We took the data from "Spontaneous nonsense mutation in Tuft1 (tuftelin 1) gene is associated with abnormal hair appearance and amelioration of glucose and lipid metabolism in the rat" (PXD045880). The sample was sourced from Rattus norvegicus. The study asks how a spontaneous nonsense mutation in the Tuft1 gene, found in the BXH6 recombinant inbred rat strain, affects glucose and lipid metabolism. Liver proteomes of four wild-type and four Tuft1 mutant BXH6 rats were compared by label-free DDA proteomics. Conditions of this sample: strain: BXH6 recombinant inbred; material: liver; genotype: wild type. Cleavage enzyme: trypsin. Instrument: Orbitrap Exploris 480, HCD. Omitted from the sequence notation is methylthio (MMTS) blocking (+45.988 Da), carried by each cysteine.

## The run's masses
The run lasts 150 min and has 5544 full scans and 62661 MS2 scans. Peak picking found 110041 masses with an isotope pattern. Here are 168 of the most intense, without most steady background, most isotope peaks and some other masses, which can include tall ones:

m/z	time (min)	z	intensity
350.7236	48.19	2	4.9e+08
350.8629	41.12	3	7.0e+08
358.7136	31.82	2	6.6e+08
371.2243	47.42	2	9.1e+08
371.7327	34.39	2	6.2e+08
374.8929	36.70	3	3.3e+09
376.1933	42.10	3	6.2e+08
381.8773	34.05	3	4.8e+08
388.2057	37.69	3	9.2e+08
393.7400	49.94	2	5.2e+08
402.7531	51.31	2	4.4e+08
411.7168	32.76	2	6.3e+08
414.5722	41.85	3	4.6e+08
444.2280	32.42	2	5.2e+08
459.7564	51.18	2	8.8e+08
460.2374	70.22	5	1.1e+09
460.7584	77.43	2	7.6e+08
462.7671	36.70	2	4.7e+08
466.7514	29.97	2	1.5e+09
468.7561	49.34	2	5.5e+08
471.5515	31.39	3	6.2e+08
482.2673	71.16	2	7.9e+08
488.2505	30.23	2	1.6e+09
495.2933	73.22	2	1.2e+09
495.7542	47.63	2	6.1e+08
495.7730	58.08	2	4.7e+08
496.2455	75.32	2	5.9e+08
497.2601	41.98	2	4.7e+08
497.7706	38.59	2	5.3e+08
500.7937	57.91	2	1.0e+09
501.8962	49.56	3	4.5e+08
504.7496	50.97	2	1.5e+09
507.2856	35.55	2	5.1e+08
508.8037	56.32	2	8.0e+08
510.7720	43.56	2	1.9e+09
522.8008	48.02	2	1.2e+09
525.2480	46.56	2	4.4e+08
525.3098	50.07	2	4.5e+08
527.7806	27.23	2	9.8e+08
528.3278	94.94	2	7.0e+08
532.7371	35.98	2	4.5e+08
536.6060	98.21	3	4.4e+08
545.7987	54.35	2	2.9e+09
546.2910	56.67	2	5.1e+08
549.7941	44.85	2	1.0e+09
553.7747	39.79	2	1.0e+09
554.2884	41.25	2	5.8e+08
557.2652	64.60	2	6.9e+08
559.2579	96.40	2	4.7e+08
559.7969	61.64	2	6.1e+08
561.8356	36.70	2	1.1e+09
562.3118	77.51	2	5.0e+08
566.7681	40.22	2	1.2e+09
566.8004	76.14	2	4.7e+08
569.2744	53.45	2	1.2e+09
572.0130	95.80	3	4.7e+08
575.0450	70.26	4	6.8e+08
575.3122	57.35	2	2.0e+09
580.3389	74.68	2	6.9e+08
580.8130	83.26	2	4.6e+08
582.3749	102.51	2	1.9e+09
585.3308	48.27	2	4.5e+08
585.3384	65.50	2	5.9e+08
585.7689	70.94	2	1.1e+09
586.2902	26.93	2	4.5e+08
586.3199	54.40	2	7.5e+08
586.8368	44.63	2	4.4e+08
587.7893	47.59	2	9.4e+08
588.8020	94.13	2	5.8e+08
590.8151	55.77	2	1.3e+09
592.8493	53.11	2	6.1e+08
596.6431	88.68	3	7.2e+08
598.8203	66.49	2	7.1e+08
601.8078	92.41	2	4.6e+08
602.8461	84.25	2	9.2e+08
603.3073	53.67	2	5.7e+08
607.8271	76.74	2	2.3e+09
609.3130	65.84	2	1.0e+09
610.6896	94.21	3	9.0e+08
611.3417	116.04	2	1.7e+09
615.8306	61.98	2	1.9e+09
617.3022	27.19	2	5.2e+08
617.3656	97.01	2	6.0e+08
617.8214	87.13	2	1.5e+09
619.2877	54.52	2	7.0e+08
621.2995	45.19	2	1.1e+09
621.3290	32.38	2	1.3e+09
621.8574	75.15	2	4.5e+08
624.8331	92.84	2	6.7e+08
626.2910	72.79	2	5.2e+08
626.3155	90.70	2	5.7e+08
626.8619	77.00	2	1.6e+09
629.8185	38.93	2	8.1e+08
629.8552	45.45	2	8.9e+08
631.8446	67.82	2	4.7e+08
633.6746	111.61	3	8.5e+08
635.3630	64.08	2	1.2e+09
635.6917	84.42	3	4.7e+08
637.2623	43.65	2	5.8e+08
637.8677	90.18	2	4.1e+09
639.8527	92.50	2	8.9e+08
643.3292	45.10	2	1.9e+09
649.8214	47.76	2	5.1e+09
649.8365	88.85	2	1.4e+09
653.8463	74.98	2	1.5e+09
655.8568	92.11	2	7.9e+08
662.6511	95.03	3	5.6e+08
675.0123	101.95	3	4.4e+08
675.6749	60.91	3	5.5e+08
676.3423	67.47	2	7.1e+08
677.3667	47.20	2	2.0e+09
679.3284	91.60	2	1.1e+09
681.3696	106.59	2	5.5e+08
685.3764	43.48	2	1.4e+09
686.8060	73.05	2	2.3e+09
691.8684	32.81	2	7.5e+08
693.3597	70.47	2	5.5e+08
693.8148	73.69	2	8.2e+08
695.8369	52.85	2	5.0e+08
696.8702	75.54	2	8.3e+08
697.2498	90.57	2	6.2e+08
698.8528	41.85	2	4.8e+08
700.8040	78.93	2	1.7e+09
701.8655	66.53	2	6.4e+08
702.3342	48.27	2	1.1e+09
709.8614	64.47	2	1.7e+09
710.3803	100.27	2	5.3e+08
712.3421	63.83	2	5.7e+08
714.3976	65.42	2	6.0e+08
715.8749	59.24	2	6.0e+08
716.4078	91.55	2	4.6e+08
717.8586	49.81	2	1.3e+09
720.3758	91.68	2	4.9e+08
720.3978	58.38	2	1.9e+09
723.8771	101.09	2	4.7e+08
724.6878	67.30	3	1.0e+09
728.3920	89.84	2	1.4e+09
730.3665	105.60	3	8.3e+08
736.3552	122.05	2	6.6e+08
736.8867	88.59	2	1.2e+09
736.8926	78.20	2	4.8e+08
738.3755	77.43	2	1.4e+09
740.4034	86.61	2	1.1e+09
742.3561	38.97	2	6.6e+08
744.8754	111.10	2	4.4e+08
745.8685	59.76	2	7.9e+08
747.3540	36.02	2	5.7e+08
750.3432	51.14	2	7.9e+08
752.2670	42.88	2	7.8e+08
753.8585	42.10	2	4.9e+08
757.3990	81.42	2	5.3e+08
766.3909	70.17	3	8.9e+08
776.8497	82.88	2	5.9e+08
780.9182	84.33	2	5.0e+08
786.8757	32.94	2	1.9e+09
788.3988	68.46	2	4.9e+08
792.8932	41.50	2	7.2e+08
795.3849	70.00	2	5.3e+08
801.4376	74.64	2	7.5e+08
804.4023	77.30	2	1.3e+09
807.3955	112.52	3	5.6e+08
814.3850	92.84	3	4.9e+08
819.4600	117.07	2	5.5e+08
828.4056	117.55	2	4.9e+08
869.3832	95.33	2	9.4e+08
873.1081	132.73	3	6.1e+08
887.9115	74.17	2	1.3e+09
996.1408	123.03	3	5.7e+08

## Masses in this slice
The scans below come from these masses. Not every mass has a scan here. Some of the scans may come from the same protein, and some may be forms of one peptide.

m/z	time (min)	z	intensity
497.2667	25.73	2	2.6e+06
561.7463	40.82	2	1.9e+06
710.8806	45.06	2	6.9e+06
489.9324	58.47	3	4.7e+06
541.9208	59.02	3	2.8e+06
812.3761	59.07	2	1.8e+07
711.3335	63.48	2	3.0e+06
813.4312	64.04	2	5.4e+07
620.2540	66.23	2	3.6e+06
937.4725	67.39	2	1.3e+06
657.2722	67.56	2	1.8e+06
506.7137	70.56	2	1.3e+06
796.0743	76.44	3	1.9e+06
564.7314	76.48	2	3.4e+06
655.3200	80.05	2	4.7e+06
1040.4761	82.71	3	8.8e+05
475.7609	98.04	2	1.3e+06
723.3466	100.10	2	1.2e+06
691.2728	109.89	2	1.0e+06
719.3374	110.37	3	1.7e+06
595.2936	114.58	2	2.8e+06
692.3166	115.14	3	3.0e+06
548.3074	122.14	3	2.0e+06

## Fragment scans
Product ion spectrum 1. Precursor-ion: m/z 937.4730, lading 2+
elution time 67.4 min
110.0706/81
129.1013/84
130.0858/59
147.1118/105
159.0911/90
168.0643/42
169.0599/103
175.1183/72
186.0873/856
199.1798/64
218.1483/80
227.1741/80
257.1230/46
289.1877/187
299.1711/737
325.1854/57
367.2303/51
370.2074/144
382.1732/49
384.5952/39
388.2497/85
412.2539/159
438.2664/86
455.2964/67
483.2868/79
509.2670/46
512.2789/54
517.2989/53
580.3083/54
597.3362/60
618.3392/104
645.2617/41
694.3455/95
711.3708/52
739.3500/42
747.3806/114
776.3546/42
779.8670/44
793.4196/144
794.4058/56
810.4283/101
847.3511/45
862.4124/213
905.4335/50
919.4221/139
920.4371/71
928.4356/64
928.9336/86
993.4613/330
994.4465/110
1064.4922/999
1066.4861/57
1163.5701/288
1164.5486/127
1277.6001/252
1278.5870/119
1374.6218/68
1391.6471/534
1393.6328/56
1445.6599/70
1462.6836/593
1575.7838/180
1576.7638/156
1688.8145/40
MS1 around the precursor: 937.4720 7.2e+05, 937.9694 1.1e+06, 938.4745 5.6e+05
Proposed peptide: GQILANNVAMDETEVAAK (prob. 0.99)
From: Stabilin-2 (Stab2, E0X583)
Peak identities:
1064.4922	y10
186.0873	b2
299.1711	b3
1462.6836	y14
1391.6471	y13
993.4613	y9
1163.5701	y11
1277.6001	y12
862.4124	y8
289.1877	y3
1575.7838	y15
412.2539	b4
793.4196	b8-NH3
747.3806	y7
147.1118	y1
618.3392	y6
169.0599	b2-NH3
694.3455	b7-NH3
388.2497	y4
129.1013	y1-H2O
218.1483	y2
227.1741	int IL
483.2868	b5
1445.6599	y14-NH3
1374.6218	y13-NH3
455.2964	a5
199.1798	int IL-CO
597.3362	b6
130.0858	y1-NH3
580.3083	b6-NH3
517.2989	y5
711.3708	b7
779.8670	y15-NH3^2+

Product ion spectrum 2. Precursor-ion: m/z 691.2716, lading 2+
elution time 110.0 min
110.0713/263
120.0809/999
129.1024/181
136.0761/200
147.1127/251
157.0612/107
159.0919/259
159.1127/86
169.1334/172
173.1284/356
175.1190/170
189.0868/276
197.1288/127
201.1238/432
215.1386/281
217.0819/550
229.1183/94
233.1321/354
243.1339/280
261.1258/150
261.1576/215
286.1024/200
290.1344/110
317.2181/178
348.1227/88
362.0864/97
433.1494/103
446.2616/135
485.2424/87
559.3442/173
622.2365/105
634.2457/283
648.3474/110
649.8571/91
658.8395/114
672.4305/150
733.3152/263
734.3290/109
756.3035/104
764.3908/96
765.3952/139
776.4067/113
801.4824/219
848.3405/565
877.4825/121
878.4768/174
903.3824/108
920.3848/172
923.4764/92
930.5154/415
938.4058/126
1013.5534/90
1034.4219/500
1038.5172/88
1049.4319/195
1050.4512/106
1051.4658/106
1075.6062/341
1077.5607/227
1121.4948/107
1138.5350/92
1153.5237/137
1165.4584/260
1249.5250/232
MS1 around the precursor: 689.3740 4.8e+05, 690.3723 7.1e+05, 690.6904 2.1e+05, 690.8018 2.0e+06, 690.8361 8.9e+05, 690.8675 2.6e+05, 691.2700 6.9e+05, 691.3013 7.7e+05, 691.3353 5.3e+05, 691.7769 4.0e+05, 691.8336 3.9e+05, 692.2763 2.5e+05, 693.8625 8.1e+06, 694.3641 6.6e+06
Proposed peptide: SEMWDVFCYR (prob. 0.99)
From: Stabilin-2 (Stab2, E0X583)
Peak identities:
120.0809	imm F
848.3405	y6
217.0819	b2
1034.4219	y7
634.2457	y4
189.0868	a2
733.3152	y5
1165.4584	y8
159.0919	imm W
136.0761	imm Y
175.1190	y1
348.1227	b3
Likely also present: DLDDFQSWLSR/2 at m/z 691.33, with b2 229.1183, y5 648.3474, y6 776.4067, y7 923.4764, y9 1153.5237

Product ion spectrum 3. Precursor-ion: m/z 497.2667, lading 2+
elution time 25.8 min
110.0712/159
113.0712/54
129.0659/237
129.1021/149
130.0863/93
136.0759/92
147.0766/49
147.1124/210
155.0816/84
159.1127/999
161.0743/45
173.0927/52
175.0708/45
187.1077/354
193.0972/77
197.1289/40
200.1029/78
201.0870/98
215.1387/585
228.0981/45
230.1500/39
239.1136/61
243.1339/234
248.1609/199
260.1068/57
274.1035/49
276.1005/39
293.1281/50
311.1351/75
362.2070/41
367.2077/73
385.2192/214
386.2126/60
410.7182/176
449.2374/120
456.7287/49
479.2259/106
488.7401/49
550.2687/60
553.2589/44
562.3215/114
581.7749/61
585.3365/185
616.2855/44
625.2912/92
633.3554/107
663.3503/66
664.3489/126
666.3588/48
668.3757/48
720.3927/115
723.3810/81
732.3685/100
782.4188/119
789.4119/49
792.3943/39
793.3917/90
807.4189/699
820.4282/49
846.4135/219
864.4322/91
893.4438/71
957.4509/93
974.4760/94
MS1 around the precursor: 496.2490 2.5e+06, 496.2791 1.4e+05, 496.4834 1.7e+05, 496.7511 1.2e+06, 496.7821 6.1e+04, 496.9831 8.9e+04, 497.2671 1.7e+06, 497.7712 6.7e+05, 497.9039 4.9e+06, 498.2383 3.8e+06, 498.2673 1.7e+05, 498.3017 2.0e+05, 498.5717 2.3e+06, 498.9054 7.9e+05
Proposed peptide: SVSSALSNTK (prob. 0.99)
From: Histidine-rich glycoprotein (Hrgl1, A6JS41)
Peak identities:
159.1127	a2
807.4189	y8
187.1077	b2
147.1124	y1
248.1609	y2
129.1021	y1-H2O
449.2374	y4
720.3927	y7
562.3215	y5
633.3554	y6
130.0863	y1-NH3
789.4119	y8-H2O
362.2070	y3
230.1500	y2-H2O
Likely also present: LESGMQNM(+15.99)SIHTK/3 at m/z 497.90, with b2 243.1339, y3 385.2192, y5 585.3365, y6 732.3685, y7 846.4135, y8 974.4760

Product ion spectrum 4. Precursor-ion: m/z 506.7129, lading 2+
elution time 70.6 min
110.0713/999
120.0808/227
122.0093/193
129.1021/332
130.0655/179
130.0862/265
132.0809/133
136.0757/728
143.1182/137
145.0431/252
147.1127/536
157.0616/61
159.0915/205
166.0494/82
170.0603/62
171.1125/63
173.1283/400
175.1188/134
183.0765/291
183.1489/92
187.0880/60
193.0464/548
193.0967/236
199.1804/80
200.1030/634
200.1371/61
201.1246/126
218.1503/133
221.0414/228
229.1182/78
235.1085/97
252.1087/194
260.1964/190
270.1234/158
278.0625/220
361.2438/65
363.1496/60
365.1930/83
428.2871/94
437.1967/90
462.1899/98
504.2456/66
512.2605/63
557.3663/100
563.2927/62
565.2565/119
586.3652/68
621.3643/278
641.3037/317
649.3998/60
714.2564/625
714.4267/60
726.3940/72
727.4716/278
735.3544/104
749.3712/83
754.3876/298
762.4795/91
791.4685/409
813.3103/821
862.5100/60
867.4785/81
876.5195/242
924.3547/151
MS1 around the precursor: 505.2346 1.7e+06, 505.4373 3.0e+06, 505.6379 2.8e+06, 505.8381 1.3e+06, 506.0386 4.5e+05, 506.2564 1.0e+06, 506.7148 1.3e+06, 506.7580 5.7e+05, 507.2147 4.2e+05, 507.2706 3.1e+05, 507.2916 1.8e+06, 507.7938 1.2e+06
Proposed peptide: AQVCQLCR (prob. 0.99)
From: RUN and FYVE domain containing 3 (Rufy3, A0A8I6ARF6)
Peak identities:
813.3103	y6
200.1030	b2
714.2564	y5
183.0765	b2-NH3
924.3547	y7-NH3
175.1188	y1
565.2565	y4
437.1967	y3
Likely also present: CAGLLM(+15.99)TLK/2 at m/z 506.25, with y1 147.1127, b2 221.0414, y2 260.1964, b3 278.0625, y3 361.2438, y5 621.3643, y7 791.4685, y8 862.5100

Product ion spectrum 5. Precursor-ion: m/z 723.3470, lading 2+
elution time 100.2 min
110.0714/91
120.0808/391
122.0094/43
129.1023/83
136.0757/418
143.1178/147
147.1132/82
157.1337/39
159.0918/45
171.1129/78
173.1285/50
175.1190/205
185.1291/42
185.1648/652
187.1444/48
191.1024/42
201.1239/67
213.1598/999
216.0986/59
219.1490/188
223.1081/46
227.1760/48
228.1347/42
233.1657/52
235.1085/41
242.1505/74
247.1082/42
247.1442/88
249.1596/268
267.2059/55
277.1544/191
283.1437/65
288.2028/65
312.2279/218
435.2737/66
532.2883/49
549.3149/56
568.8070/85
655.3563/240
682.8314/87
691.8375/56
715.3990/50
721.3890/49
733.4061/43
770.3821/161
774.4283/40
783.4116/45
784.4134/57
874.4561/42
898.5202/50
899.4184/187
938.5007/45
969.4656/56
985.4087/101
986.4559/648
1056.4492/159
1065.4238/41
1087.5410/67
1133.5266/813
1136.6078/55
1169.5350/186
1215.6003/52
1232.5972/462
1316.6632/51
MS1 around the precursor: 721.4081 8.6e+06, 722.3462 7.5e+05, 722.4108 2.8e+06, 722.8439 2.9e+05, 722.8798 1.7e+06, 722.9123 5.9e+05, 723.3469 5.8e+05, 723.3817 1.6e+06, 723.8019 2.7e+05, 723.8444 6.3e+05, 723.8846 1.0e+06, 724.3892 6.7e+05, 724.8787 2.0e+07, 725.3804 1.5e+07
Proposed peptide: YLLADCNEAFIK (prob. 0.90)
From: RAD21 homolog (S. pombe) (Rad21, A0A8I6ANZ0)
Peak identities:
136.0757	imm Y
120.0808	imm F
249.1596	a2
277.1544	b2
1169.5350	y10
1056.4492	y9
985.4087	y8
129.1023	y1-H2O
147.1132	y1
721.3890	y6

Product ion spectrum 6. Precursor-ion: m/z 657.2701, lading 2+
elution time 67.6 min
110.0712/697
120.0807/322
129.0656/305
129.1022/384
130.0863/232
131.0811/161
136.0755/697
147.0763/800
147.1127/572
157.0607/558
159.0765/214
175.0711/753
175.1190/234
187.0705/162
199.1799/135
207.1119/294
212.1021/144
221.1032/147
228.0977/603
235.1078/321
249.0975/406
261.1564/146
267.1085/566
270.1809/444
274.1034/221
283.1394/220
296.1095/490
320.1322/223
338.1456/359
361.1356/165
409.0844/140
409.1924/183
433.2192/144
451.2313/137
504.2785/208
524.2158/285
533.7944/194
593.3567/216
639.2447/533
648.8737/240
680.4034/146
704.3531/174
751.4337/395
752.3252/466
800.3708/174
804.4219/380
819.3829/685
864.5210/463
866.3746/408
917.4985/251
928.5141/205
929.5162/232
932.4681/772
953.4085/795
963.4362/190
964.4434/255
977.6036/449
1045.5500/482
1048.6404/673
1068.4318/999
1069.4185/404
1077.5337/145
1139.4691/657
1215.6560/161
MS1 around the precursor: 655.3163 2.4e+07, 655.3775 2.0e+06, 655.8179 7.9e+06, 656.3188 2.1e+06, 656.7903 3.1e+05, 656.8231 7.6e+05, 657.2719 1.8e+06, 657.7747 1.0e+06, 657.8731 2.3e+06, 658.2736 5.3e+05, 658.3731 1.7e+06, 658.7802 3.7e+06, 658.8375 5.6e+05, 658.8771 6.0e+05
Proposed peptide: SSADSNLDDICK (prob. 0.99)
From: WASH complex subunit 5 (Washc5, A0A8I6AFP0)
Peak identities:
1068.4318	y9
147.0763	a2
953.4085	y8
175.0711	b2
1139.4691	y10
228.0977	b3-H2O
147.1127	y1
157.0607	b2-H2O
639.2447	y5
296.1095	y2
752.3252	y6
866.3746	y7
129.1022	y1-H2O
524.2158	y4
130.0863	y1-NH3
274.1034	int SAD
409.1924	y3
361.1356	b4
Likely also present: EHALLAYTLGVK/2 at m/z 657.87, with b2 267.1085, b3 338.1456, b4 451.2313, y7 751.4337, y8 864.5210, y9 977.6036, y10 1048.6404

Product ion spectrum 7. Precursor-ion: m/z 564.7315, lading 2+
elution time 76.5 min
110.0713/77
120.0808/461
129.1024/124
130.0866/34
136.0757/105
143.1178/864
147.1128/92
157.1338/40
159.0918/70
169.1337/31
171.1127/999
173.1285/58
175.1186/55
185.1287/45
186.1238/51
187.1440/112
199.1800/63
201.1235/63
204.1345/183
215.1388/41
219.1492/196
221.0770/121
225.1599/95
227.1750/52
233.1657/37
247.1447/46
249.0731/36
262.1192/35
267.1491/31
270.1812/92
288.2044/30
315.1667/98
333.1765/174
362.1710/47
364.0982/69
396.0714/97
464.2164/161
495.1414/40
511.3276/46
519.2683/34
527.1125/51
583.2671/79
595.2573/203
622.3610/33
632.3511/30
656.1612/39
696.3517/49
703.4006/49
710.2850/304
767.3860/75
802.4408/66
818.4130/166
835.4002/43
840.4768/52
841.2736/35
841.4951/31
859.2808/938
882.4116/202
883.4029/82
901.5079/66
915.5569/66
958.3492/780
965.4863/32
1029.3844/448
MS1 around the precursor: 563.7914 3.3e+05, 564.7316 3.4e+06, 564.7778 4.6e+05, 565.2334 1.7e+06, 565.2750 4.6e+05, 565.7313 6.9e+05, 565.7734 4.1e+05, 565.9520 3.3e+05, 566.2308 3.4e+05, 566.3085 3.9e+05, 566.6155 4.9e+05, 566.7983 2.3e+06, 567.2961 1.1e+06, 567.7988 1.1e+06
Proposed peptide: VAVCDMMEGK (prob. 0.99)
From: Ubiquitin-conjugating enzyme E2 Z (Ube2z, Q3B7D1)
Peak identities:
171.1127	b2
859.2808	y7
143.1178	a2
958.3492	y8
1029.3844	y9
710.2850	y6
595.2573	y5
204.1345	y2
333.1765	y3
464.2164	y4
129.1024	y1-H2O
221.0770	int VC-CO
315.1667	y3-H2O
396.0714	int CDM
147.1128	y1
270.1812	b3
364.0982	int VCD
186.1238	y2-H2O
527.1125	int CDMM
495.1414	int VCDM
249.0731	int VC
841.2736	y7-H2O
130.0866	y1-NH3

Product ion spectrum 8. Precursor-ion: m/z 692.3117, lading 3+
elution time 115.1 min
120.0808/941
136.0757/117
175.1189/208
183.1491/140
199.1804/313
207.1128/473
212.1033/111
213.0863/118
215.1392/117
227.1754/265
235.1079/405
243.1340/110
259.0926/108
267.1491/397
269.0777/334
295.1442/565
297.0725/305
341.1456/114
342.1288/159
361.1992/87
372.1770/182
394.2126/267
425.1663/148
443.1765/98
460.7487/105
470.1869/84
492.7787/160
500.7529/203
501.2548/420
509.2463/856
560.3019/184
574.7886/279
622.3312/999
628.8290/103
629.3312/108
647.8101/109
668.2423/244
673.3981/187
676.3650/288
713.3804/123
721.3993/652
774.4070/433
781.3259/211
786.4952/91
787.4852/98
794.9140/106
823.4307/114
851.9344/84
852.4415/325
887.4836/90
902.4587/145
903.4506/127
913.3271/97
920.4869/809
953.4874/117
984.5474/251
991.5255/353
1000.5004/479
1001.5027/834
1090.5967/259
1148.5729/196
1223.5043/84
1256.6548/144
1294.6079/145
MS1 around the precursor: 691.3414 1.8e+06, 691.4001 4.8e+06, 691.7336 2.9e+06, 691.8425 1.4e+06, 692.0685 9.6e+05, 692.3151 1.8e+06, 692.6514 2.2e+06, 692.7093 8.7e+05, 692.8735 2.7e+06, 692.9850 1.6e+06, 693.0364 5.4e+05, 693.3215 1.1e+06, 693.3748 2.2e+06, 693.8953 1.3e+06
Proposed peptide: CFIEEIPDETMVIGNYR (prob. 0.99)
From: Transmembrane emp24 domain-containing protein 9 (Tmed9, Q5I0E7)
Peak identities:
622.3312	y5
120.0808	imm F
509.2463	y4
721.3993	y6
269.0777	a2
852.4415	y7
297.0725	b2
668.2423	b5
781.3259	b6
175.1189	y1
372.1770	int IEE
342.1288	int PDE
1294.6079	y11
136.0757	imm Y
953.4874	y8
647.8101	y11^2+
443.1765	int PDET
361.1992	y6^2+
1223.5043	b10

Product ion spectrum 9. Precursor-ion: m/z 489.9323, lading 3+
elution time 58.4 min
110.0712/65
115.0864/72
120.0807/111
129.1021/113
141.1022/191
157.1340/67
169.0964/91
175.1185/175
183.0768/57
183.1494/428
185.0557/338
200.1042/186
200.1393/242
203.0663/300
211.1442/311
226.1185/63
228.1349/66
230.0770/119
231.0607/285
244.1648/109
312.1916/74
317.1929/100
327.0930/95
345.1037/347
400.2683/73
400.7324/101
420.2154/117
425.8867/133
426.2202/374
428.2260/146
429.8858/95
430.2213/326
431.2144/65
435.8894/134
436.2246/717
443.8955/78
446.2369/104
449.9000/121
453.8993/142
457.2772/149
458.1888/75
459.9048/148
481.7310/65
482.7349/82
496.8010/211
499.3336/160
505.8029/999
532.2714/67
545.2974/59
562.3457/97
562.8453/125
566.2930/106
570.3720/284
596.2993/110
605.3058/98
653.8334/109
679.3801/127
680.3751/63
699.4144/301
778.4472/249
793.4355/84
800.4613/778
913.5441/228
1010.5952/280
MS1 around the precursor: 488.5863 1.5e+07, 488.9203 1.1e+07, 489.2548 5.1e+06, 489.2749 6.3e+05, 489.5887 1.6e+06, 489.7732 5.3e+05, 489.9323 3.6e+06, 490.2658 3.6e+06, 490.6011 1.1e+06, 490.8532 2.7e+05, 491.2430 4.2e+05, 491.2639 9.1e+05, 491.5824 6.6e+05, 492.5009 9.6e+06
Proposed peptide: DDNLPLTEAVRPK (prob. 0.99)
From: Synapse-associated protein 1 (Syap1, A6K2N4)
Peak identities:
505.8029	y9^2+
800.4613	y7
183.1494	int LP-CO
345.1037	b3
211.1442	int LP
699.4144	y6
203.0663	a2
231.0607	b2
570.3720	y5
1010.5952	y9
200.1393	int NL-CO
913.5441	y8
496.8010	y9-H2O^2+
499.3336	y4
457.2772	y8^2+
562.8453	y10^2+ M+1
230.0770	int DN
129.1021	y1-H2O
244.1648	y2
400.7324	y7^2+
562.3457	y10^2+
327.0930	b3-H2O
458.1888	b4
312.1916	int PLT
400.2683	y3
228.1349	int NL

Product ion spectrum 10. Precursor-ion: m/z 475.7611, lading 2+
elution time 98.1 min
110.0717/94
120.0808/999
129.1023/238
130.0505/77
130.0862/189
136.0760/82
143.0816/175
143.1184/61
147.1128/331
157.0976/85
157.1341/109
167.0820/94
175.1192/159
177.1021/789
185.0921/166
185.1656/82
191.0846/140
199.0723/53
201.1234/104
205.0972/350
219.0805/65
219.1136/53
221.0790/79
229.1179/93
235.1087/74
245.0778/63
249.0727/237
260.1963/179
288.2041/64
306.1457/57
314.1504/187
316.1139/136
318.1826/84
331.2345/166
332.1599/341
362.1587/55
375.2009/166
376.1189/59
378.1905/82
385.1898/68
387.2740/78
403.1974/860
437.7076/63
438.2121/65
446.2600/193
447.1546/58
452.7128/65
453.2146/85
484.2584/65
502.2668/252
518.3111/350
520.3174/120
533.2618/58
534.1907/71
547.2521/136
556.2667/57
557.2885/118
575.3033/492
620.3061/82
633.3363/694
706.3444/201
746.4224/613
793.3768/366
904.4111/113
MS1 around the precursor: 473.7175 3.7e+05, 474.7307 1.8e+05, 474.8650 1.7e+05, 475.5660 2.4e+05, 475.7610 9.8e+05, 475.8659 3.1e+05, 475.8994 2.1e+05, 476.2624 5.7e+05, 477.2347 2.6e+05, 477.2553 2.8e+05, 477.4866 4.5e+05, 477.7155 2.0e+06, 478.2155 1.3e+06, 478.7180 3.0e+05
Proposed peptide: GFLDMVIR (prob. 0.99)
From: UDP-N-acetylhexosamine pyrophosphorylase-like protein 1 (Uap1l1, B5DEH4)
Peak identities:
120.0808	imm F
177.1021	a2
633.3363	y5
746.4224	y6
205.0972	b2
518.3111	y4
175.1192	y1
318.1826	b3
387.2740	y3
288.2041	y2

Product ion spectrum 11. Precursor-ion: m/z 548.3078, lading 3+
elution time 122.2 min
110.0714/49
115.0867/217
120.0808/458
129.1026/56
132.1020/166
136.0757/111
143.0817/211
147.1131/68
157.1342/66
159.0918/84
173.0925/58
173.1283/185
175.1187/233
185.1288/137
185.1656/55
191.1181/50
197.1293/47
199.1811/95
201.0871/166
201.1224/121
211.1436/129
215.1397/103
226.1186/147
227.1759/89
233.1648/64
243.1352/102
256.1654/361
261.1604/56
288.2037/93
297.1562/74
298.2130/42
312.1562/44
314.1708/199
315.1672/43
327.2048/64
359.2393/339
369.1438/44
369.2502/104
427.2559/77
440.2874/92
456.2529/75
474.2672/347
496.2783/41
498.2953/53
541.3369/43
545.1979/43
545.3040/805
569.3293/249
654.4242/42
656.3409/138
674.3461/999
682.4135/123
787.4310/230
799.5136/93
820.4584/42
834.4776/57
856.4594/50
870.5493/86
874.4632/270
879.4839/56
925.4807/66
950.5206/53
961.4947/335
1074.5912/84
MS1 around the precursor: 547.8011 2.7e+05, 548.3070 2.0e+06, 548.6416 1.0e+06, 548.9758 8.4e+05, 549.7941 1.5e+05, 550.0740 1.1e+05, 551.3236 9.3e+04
Proposed peptide: AALLAELSSLEADALR (prob. 0.99)
From: UDP-N-acetylhexosamine pyrophosphorylase-like protein 1 (Uap1l1, B5DEH4)
Peak identities:
674.3461	y6
545.3040	y5
256.1654	b3
474.2672	y4
359.2393	y3
961.4947	y9
874.4632	y8
569.3293	b6
175.1187	y1
787.4310	y7
115.0867	a2
143.0817	b2
314.1708	int LAE
173.1283	int LS-CO
201.0871	int AE
656.3409	y6-H2O
185.1288	int AL
682.4135	b7
201.1224	int LS
369.2502	b4
215.1397	int EL-CO
243.1352	int EL
199.1811	int LL-CO
288.2037	y2
440.2874	b5
227.1759	int LL
427.2559	int LLAE
456.2529	y4-H2O
157.1342	int AL-CO
173.0925	int AE-CO
856.4594	y8-H2O
541.3369	a6
298.2130	int ALL

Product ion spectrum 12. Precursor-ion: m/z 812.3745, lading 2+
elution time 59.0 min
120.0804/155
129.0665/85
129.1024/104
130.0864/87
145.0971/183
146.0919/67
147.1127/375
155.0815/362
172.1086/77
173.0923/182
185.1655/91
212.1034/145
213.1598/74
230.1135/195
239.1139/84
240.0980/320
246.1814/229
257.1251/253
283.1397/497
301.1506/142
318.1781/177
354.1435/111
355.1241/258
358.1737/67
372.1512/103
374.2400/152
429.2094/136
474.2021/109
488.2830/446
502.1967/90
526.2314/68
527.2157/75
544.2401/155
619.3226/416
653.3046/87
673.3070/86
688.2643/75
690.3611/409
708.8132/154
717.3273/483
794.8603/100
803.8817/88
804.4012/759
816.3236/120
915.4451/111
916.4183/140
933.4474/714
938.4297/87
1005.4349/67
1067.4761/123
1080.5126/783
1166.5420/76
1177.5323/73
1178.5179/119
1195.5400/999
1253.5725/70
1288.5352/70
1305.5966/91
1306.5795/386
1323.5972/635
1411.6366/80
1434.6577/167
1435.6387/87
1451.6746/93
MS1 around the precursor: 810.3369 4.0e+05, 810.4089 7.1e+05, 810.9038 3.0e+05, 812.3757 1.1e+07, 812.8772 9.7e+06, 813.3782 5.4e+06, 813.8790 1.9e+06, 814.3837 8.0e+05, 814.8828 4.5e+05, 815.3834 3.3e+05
Proposed peptide: ATQQDFENAMNQVK (prob. 0.99)
From: Enoyl-CoA delta isomerase 2 (Eci2, Q5XIC0)
Peak identities:
1195.5400	y10
1080.5126	y9
804.4012	y7
933.4474	y8
1323.5972	y11
283.1397	b3-H2O
717.3273	y12-H2O^2+
488.2830	y4
619.3226	y5
690.3611	y6
1306.5795	y11-NH3
147.1127	y1
155.0815	b2-H2O
257.1251	int QQ
246.1814	y2
230.1135	int TQ
145.0971	a2
173.0923	b2
120.0804	imm F
544.2401	b5
374.2400	y3
212.1034	int TQ-H2O
301.1506	b3
916.4183	y8-NH3
429.2094	b4
1178.5179	y10-NH3
915.4451	y8-H2O
129.1024	y1-H2O
372.1512	int QQD
1305.5966	y11-H2O
653.3046	y11-H2O^2+
130.0864	y1-NH3
527.2157	b5-NH3
1177.5323	y10-H2O
526.2314	b5-H2O
358.1737	int TQQ
1005.4349	b9

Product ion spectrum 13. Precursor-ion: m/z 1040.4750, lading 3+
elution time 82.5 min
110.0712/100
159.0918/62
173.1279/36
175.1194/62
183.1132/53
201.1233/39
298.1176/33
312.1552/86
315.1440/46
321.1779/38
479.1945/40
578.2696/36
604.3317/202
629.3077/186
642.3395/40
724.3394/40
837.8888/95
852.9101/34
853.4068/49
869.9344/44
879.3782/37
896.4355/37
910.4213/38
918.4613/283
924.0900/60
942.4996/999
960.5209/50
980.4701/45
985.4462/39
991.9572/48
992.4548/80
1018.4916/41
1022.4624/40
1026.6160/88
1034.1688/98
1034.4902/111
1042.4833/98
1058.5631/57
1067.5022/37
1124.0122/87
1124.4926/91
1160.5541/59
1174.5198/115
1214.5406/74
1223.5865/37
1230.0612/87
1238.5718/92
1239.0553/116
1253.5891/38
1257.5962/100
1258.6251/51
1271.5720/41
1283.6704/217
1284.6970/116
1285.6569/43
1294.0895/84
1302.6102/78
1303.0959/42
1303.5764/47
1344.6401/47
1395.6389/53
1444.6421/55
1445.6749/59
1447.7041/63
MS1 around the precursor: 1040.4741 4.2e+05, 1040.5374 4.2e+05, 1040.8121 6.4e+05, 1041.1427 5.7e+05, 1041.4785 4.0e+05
Proposed peptide: VTEWQQTYTYDSGIHSGVNTCVPSVSSK (prob. 0.99)
From: Junction plakoglobin (Jup, Q6P0K8)
Peak identities:
604.3317	y6
1174.5198	y22^2+
1034.4902	prec-H2O^3+
110.0712	imm H
1042.4833	y20^2+
1238.5718	y23^2+
1230.0612	y23-NH3^2+
1124.0122	y21^2+
312.1552	b3-H2O
1294.0895	y24-NH3^2+
992.4548	y19^2+ M+1
1302.6102	y24^2+
159.0918	imm W
1395.6389	y25^2+
183.1132	b2-H2O
853.4068	y17^2+ M+1
991.9572	y19^2+
724.3394	y14^2+
201.1233	b2
910.4213	y18^2+
321.1779	y3
1067.5022	y10
1223.5865	y12
173.1279	a2
852.9101	y17^2+

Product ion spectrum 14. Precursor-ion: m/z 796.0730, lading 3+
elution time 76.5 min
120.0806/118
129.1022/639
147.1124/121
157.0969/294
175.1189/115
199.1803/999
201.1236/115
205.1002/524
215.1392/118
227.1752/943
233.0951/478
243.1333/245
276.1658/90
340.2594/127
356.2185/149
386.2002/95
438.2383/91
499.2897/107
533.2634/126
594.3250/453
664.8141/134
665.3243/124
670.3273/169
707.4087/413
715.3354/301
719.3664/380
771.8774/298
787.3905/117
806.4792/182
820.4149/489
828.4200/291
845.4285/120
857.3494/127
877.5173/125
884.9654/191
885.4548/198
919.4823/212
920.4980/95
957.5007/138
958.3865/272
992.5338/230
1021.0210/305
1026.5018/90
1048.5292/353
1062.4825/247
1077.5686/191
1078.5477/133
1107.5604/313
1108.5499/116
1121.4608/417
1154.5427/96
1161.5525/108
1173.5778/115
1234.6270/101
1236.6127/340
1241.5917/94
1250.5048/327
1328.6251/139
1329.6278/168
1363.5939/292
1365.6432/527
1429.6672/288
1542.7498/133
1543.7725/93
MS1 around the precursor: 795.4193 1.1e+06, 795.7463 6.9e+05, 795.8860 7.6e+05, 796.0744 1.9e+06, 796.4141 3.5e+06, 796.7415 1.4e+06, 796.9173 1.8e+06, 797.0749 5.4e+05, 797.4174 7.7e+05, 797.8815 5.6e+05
Proposed peptide: TMLGSQLLITSSQDQLHQETR (prob. 0.99)
From: Stabilin-2 (Stab2, E0X583)
Peak identities:
205.1002	a2
233.0951	b2
1021.0210	y18^2+
715.3354	y12^2+
771.8774	y13^2+
828.4200	y14^2+
1429.6672	y12
1077.5686	y19^2+
884.9654	y15^2+
670.3273	y5
1329.6278	y11 M+1
1328.6251	y11
664.8141	y11^2+
1542.7498	y13
533.2634	y4
175.1189	y1
1154.5427	y9
386.2002	int LGSQ
1241.5917	y10
1026.5018	y8
276.1658	y2
Likely also present: LLLEYTDSSYEEK/2 at m/z 795.38, with y1 147.1124, b2 227.1752, b3 340.2594, y7 857.3494, y9 1121.4608, y10 1250.5048, y11 1363.5939

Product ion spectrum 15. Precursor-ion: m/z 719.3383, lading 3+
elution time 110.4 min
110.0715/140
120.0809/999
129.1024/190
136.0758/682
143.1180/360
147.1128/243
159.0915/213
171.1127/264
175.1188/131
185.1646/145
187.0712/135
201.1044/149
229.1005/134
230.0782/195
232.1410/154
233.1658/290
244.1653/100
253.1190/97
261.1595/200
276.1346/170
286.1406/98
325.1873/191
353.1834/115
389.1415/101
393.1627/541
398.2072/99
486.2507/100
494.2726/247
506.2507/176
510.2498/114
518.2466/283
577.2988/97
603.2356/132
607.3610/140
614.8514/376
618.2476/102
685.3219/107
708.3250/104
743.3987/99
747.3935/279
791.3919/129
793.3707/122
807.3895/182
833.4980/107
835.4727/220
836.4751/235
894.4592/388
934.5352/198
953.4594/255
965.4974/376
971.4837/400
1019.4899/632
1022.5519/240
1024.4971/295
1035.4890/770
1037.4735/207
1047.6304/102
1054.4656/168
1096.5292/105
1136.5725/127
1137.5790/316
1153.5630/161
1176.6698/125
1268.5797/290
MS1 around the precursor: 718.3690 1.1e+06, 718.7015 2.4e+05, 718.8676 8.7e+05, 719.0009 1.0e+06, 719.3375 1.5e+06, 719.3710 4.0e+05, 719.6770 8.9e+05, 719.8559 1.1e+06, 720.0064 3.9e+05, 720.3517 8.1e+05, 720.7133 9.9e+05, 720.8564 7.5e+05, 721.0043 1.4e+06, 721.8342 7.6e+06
Proposed peptide: (-17.03)-QNYVDLVSSLSSSSEASSQGK (prob. 0.90)
From: Enoyl-CoA delta isomerase 2 (Eci2, Q5XIC0)
Peak identities:
136.0758	imm Y
147.1128	y1
129.1024	y1-H2O
506.2507	y5
1054.4656	y11
603.2356	b5
793.3707	y8
389.1415	b3
577.2988	y6
Likely also present: VADGMAFGALLPCK/2 at m/z 719.86, with b2 171.1127, b3 286.1406, y3 393.1627, y7 747.3935, y8 894.4592, y9 965.4974, y10 1096.5292, y11 1153.5630, y12 1268.5797

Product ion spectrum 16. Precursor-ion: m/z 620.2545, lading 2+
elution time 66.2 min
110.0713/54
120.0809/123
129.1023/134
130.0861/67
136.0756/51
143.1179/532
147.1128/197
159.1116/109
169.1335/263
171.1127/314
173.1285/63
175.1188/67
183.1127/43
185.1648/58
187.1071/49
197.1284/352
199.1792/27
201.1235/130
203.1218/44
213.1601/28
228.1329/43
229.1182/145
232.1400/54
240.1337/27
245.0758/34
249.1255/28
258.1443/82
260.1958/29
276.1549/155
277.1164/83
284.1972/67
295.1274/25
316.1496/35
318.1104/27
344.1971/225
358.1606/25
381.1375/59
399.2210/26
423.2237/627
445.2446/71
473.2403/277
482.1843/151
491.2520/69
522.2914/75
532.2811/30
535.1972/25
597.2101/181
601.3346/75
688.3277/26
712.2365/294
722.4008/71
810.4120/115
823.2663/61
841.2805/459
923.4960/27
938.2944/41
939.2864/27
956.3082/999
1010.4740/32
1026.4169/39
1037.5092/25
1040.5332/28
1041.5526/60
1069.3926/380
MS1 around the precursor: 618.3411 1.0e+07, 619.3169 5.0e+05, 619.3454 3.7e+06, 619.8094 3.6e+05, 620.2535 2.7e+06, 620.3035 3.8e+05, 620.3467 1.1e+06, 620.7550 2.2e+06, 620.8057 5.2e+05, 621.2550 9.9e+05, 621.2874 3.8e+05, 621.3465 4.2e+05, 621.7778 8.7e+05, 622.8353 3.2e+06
Proposed peptide: GLLDEDDTCGR (prob. 0.99)
From: Junction plakoglobin (Jup, Q6P0K8)
Peak identities:
956.3082	y8
143.1179	a2
841.2805	y7
1069.3926	y9
171.1127	b2
712.2365	y6
597.2101	y5
482.1843	y4
229.1182	int LD
201.1235	int LD-CO
175.1188	y1
284.1972	b3
823.2663	y7-H2O
381.1375	y3
232.1400	y2
938.2944	y8-H2O
245.0758	int DE
939.2864	y8-NH3
399.2210	b4
535.1972	y9^2+
358.1606	int LDE

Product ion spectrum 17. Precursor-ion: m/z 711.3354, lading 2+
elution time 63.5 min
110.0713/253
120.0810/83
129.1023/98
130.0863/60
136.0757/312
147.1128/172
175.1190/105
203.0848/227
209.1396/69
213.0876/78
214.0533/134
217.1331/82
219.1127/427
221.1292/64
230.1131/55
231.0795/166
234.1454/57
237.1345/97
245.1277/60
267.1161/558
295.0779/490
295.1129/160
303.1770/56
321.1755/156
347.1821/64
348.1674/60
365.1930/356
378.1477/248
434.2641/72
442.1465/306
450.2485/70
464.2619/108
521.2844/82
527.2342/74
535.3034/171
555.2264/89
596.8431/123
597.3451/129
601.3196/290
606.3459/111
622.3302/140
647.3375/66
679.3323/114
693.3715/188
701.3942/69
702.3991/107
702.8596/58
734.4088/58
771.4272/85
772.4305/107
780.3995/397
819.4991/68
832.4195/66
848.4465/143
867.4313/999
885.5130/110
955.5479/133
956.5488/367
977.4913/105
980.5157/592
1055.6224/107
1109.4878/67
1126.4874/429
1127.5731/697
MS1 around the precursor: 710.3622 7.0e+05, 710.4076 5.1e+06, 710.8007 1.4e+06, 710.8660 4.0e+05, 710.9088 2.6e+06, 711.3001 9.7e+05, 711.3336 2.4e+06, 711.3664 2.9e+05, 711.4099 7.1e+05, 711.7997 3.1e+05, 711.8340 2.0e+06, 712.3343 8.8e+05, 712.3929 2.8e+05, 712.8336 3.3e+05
Proposed peptide: M(+15.99)M(+15.99)FLSSATAFQR (prob. 0.99)
From: Microsomal glutathione S-transferase 1 (Mgst1, P08011)
Peak identities:
867.4313	y8
980.5157	y9
295.0779	b2
780.3995	y7
442.1465	b3
378.1477	b3-CH4SO
693.3715	y6
231.0795	b2-CH4SO
622.3302	y5
679.3323	prec-CH4SO^2+
175.1190	y1
555.2264	b4
120.0810	imm F
521.2844	y4
527.2342	a4
450.2485	y3
303.1770	y2
Likely also present: YMCENQATISSK/2 at m/z 710.80, with y1 147.1128, y2 234.1454, b2 295.1129, y3 321.1755, y4 434.2641, y6 606.3459, y7 734.4088, y8 848.4465, y9 977.4913, y10 1126.4874

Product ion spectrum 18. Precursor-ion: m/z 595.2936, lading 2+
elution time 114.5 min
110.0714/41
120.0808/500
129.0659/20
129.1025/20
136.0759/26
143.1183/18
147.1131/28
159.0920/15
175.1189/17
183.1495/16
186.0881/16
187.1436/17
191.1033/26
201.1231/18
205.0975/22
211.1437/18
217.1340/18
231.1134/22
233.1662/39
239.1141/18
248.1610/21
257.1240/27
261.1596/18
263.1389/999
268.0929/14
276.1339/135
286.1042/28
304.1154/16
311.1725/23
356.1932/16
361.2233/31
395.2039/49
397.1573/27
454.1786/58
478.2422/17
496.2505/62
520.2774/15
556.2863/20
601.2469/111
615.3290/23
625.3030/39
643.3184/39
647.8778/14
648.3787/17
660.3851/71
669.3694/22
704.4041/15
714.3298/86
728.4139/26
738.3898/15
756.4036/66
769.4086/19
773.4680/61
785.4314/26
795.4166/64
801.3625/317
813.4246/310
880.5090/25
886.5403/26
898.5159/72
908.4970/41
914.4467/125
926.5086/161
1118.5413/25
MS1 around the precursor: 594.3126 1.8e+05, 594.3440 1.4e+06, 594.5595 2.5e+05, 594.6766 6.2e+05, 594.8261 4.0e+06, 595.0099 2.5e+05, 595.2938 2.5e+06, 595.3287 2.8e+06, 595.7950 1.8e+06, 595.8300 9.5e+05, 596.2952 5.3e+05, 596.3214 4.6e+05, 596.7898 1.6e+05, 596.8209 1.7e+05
Proposed peptide: AGFLSLFGCTK (prob. 0.99)
From: Cytochrome P450 family 8 subfamily B member 1 (Cyp8b1, G3V8J2)
Peak identities:
120.0808	imm F
801.3625	y7
276.1339	b3
914.4467	y8
601.2469	y5
714.3298	y6
454.1786	y4
147.1131	y1
397.1573	y3
1118.5413	y10
248.1610	y2
129.0659	b2
129.1025	y1-H2O

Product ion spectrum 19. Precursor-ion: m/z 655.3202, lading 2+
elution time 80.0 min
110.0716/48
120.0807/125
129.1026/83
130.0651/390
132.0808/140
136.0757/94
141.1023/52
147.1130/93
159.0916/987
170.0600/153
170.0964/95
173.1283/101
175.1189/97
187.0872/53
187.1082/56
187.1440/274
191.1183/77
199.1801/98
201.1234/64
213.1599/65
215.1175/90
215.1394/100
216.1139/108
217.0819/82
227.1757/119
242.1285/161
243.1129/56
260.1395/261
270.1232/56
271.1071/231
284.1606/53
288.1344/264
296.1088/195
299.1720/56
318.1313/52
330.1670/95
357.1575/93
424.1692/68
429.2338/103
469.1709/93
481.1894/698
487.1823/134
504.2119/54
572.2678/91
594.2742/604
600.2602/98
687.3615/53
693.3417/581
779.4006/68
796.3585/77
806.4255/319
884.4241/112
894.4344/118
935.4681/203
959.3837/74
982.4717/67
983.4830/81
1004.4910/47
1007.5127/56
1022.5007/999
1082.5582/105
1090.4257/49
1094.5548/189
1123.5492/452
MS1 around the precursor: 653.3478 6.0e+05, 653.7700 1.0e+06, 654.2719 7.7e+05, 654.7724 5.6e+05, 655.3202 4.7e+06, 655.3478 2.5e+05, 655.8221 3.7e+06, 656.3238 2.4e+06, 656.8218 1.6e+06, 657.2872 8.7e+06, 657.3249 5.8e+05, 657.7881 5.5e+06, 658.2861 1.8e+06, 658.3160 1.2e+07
Proposed peptide: WTSEIVIGQCK (prob. 0.99)
From: Histidine-rich glycoprotein (Hrgl1, A6JS41)
Peak identities:
1022.5007	y9
159.0916	imm W
481.1894	y4
594.2742	y5
693.3417	y6
1123.5492	y10
806.4255	y7
288.1344	b2
260.1395	a2
935.4681	y8
296.1088	y2
429.2338	int SEIV
330.1670	int SEI
357.1575	b3-H2O
147.1130	y1
129.1026	y1-H2O
217.0819	int SE
424.1692	y3
213.1599	int IV
270.1232	b2-H2O
299.1720	int IGQ
504.2119	b4
318.1313	int TSE
1004.4910	y9-H2O

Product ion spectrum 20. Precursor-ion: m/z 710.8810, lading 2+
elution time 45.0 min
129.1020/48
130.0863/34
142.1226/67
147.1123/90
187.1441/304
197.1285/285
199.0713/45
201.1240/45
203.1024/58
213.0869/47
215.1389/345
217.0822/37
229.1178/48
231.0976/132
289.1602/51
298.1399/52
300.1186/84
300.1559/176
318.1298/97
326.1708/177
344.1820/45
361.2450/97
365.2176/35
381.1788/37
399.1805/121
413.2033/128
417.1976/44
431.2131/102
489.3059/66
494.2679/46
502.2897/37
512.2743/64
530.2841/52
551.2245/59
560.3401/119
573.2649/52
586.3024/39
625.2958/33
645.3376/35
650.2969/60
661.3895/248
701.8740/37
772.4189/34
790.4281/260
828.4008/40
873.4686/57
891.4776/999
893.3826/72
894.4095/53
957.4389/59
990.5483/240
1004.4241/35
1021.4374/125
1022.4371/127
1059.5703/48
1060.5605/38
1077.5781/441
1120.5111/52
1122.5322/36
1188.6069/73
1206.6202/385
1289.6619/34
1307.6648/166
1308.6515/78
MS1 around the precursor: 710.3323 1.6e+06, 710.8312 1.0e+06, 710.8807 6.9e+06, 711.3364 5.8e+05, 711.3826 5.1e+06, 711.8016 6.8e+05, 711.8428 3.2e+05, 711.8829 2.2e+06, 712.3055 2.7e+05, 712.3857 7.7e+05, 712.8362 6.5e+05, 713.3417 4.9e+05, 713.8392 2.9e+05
Proposed peptide: ITESVTETAQTIK (prob. 0.99)
From: Synapse-associated protein 1 (Syap1, A6K2N4)
Peak identities:
891.4776	y8
1077.5781	y10
1206.6202	y11
215.1389	b2
187.1441	a2
197.1285	b2-H2O
790.4281	y7
661.3895	y6
990.5483	y9
326.1708	b3-H2O
1307.6648	y12
231.0976	int TE
413.2033	b4-H2O
560.3401	y5
431.2131	b4
318.1298	int TES
361.2450	y3
147.1123	y1
300.1186	int TES-H2O
1188.6069	y11-H2O
489.3059	y4
512.2743	b5-H2O
203.1024	int TE-CO
873.4686	y8-H2O
530.2841	b5
129.1020	y1-H2O
1059.5703	y10-H2O
213.0869	int TE-H2O
199.0713	int ES-H2O
344.1820	b3
201.1240	int VT
417.1976	int TESV
1060.5605	y10-NH3
701.8740	prec-H2O^2+
217.0822	int ES
502.2897	a5
645.3376	y12-H2O^2+
130.0863	y1-NH3
1289.6619	y12-H2O
772.4189	y7-H2O
Likely also present: ADIVENQVM(+15.99)DNR/2 at m/z 710.33, with y2 289.1602, b3 300.1559, y4 551.2245, y5 650.2969, y8 1021.4374, y9 1120.5111

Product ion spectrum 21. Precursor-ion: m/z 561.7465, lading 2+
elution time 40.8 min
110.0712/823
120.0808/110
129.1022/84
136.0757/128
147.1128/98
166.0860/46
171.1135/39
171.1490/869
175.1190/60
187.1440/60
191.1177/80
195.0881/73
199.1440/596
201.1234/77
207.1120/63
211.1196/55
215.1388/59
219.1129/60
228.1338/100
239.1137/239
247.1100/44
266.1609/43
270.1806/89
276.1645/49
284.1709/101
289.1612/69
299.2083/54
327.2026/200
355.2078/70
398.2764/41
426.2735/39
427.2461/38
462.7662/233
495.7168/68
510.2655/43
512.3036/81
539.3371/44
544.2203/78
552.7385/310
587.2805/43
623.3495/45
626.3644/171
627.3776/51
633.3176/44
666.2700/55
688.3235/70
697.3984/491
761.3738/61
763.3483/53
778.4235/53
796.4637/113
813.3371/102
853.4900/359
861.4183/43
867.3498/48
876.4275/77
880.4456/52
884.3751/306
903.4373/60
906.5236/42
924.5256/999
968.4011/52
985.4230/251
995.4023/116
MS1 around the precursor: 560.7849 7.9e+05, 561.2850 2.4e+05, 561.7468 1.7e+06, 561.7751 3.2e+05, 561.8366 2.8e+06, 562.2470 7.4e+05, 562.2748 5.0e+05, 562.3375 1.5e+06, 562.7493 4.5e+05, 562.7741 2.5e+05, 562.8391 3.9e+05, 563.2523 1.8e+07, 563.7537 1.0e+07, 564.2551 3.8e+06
Proposed peptide: HTAFICDRN (prob. 0.99)
From: Phosphopantothenate--cysteine ligase (Ppcs, D4A6X7)
Peak identities:
110.0712	imm H
552.7385	prec-H2O^2+
884.3751	y7
985.4230	y8
239.1137	b2
120.0808	imm F
813.3371	y6
289.1612	y2
495.7168	b8^2+
211.1196	a2
666.2700	y5
968.4011	y8-NH3
867.3498	y7-NH3
Likely also present: VVAGVASALAHK/2 at m/z 561.84, with y1 147.1128, b2 199.1440, b3 270.1806, y2 284.1709, b4 327.2026, y3 355.2078, b5 426.2735, y6 626.3644, y7 697.3984, y8 796.4637, y9 853.4900, y10 924.5256

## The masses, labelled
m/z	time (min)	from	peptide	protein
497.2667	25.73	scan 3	SVSSALSNTK	Hrgl1
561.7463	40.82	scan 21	HTAFICDRN	Ppcs
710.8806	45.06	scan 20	ITESVTETAQTIK	Syap1
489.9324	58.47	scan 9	DDNLPLTEAVRPK	Syap1
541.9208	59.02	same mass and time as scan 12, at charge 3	ATQQDFENAMNQVK	Eci2
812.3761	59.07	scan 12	ATQQDFENAMNQVK	Eci2
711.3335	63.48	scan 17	M(+15.99)M(+15.99)FLSSATAFQR	Mgst1
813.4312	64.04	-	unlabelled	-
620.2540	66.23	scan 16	GLLDEDDTCGR	Jup
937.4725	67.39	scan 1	GQILANNVAMDETEVAAK	Stab2
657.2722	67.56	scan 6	SSADSNLDDICK	Washc5
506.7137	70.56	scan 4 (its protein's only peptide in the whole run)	AQVCQLCR	Rufy3 (rests on one peptide)
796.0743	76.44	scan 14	TMLGSQLLITSSQDQLHQETR	Stab2
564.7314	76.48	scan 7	VAVCDMMEGK	Ube2z
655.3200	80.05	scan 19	WTSEIVIGQCK	Hrgl1
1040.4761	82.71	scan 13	VTEWQQTYTYDSGIHSGVNTCVPSVSSK	Jup
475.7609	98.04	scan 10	GFLDMVIR	Uap1l1
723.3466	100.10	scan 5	YLLADCNEAFIK	Rad21
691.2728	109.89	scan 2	SEMWDVFCYR	Stab2
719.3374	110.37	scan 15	(-17.03)-QNYVDLVSSLSSSSEASSQGK	Eci2
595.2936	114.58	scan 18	AGFLSLFGCTK	Cyp8b1
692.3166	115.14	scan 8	CFIEEIPDETMVIGNYR	Tmed9
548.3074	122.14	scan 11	AALLAELSSLEADALR	Uap1l1

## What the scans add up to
- Scans 1, 2 and 14: 3 peptides of Stabilin-2 (Stab2, E0X583). These scans cover residues 628-645, 2269-2278 and 2386-2406 of its 2539 residues.
- Scans 3 and 19: 2 peptides of Histidine-rich glycoprotein (Hrgl1, A6JS41). These scans cover residues 105-115 and 139-148 of its 526 residues.
- Scans 9 and 20: 2 peptides of Synapse-associated protein 1 (Syap1, A6K2N4). These scans cover residues 81-93 and 244-256 of its 360 residues.
- Scans 10 and 11: 2 peptides of UDP-N-acetylhexosamine pyrophosphorylase-like protein 1 (Uap1l1, B5DEH4). These scans cover residues 32-47 and 339-346 of its 507 residues.
- Scans 12 and 15: 2 peptides of Enoyl-CoA delta isomerase 2 (Eci2, Q5XIC0). These scans cover residues 36-49 and 107-127 of its 391 residues.
- Scans 13 and 16: 2 peptides of Junction plakoglobin (Jup, Q6P0K8). These scans cover residues 13-51 of its 745 residues.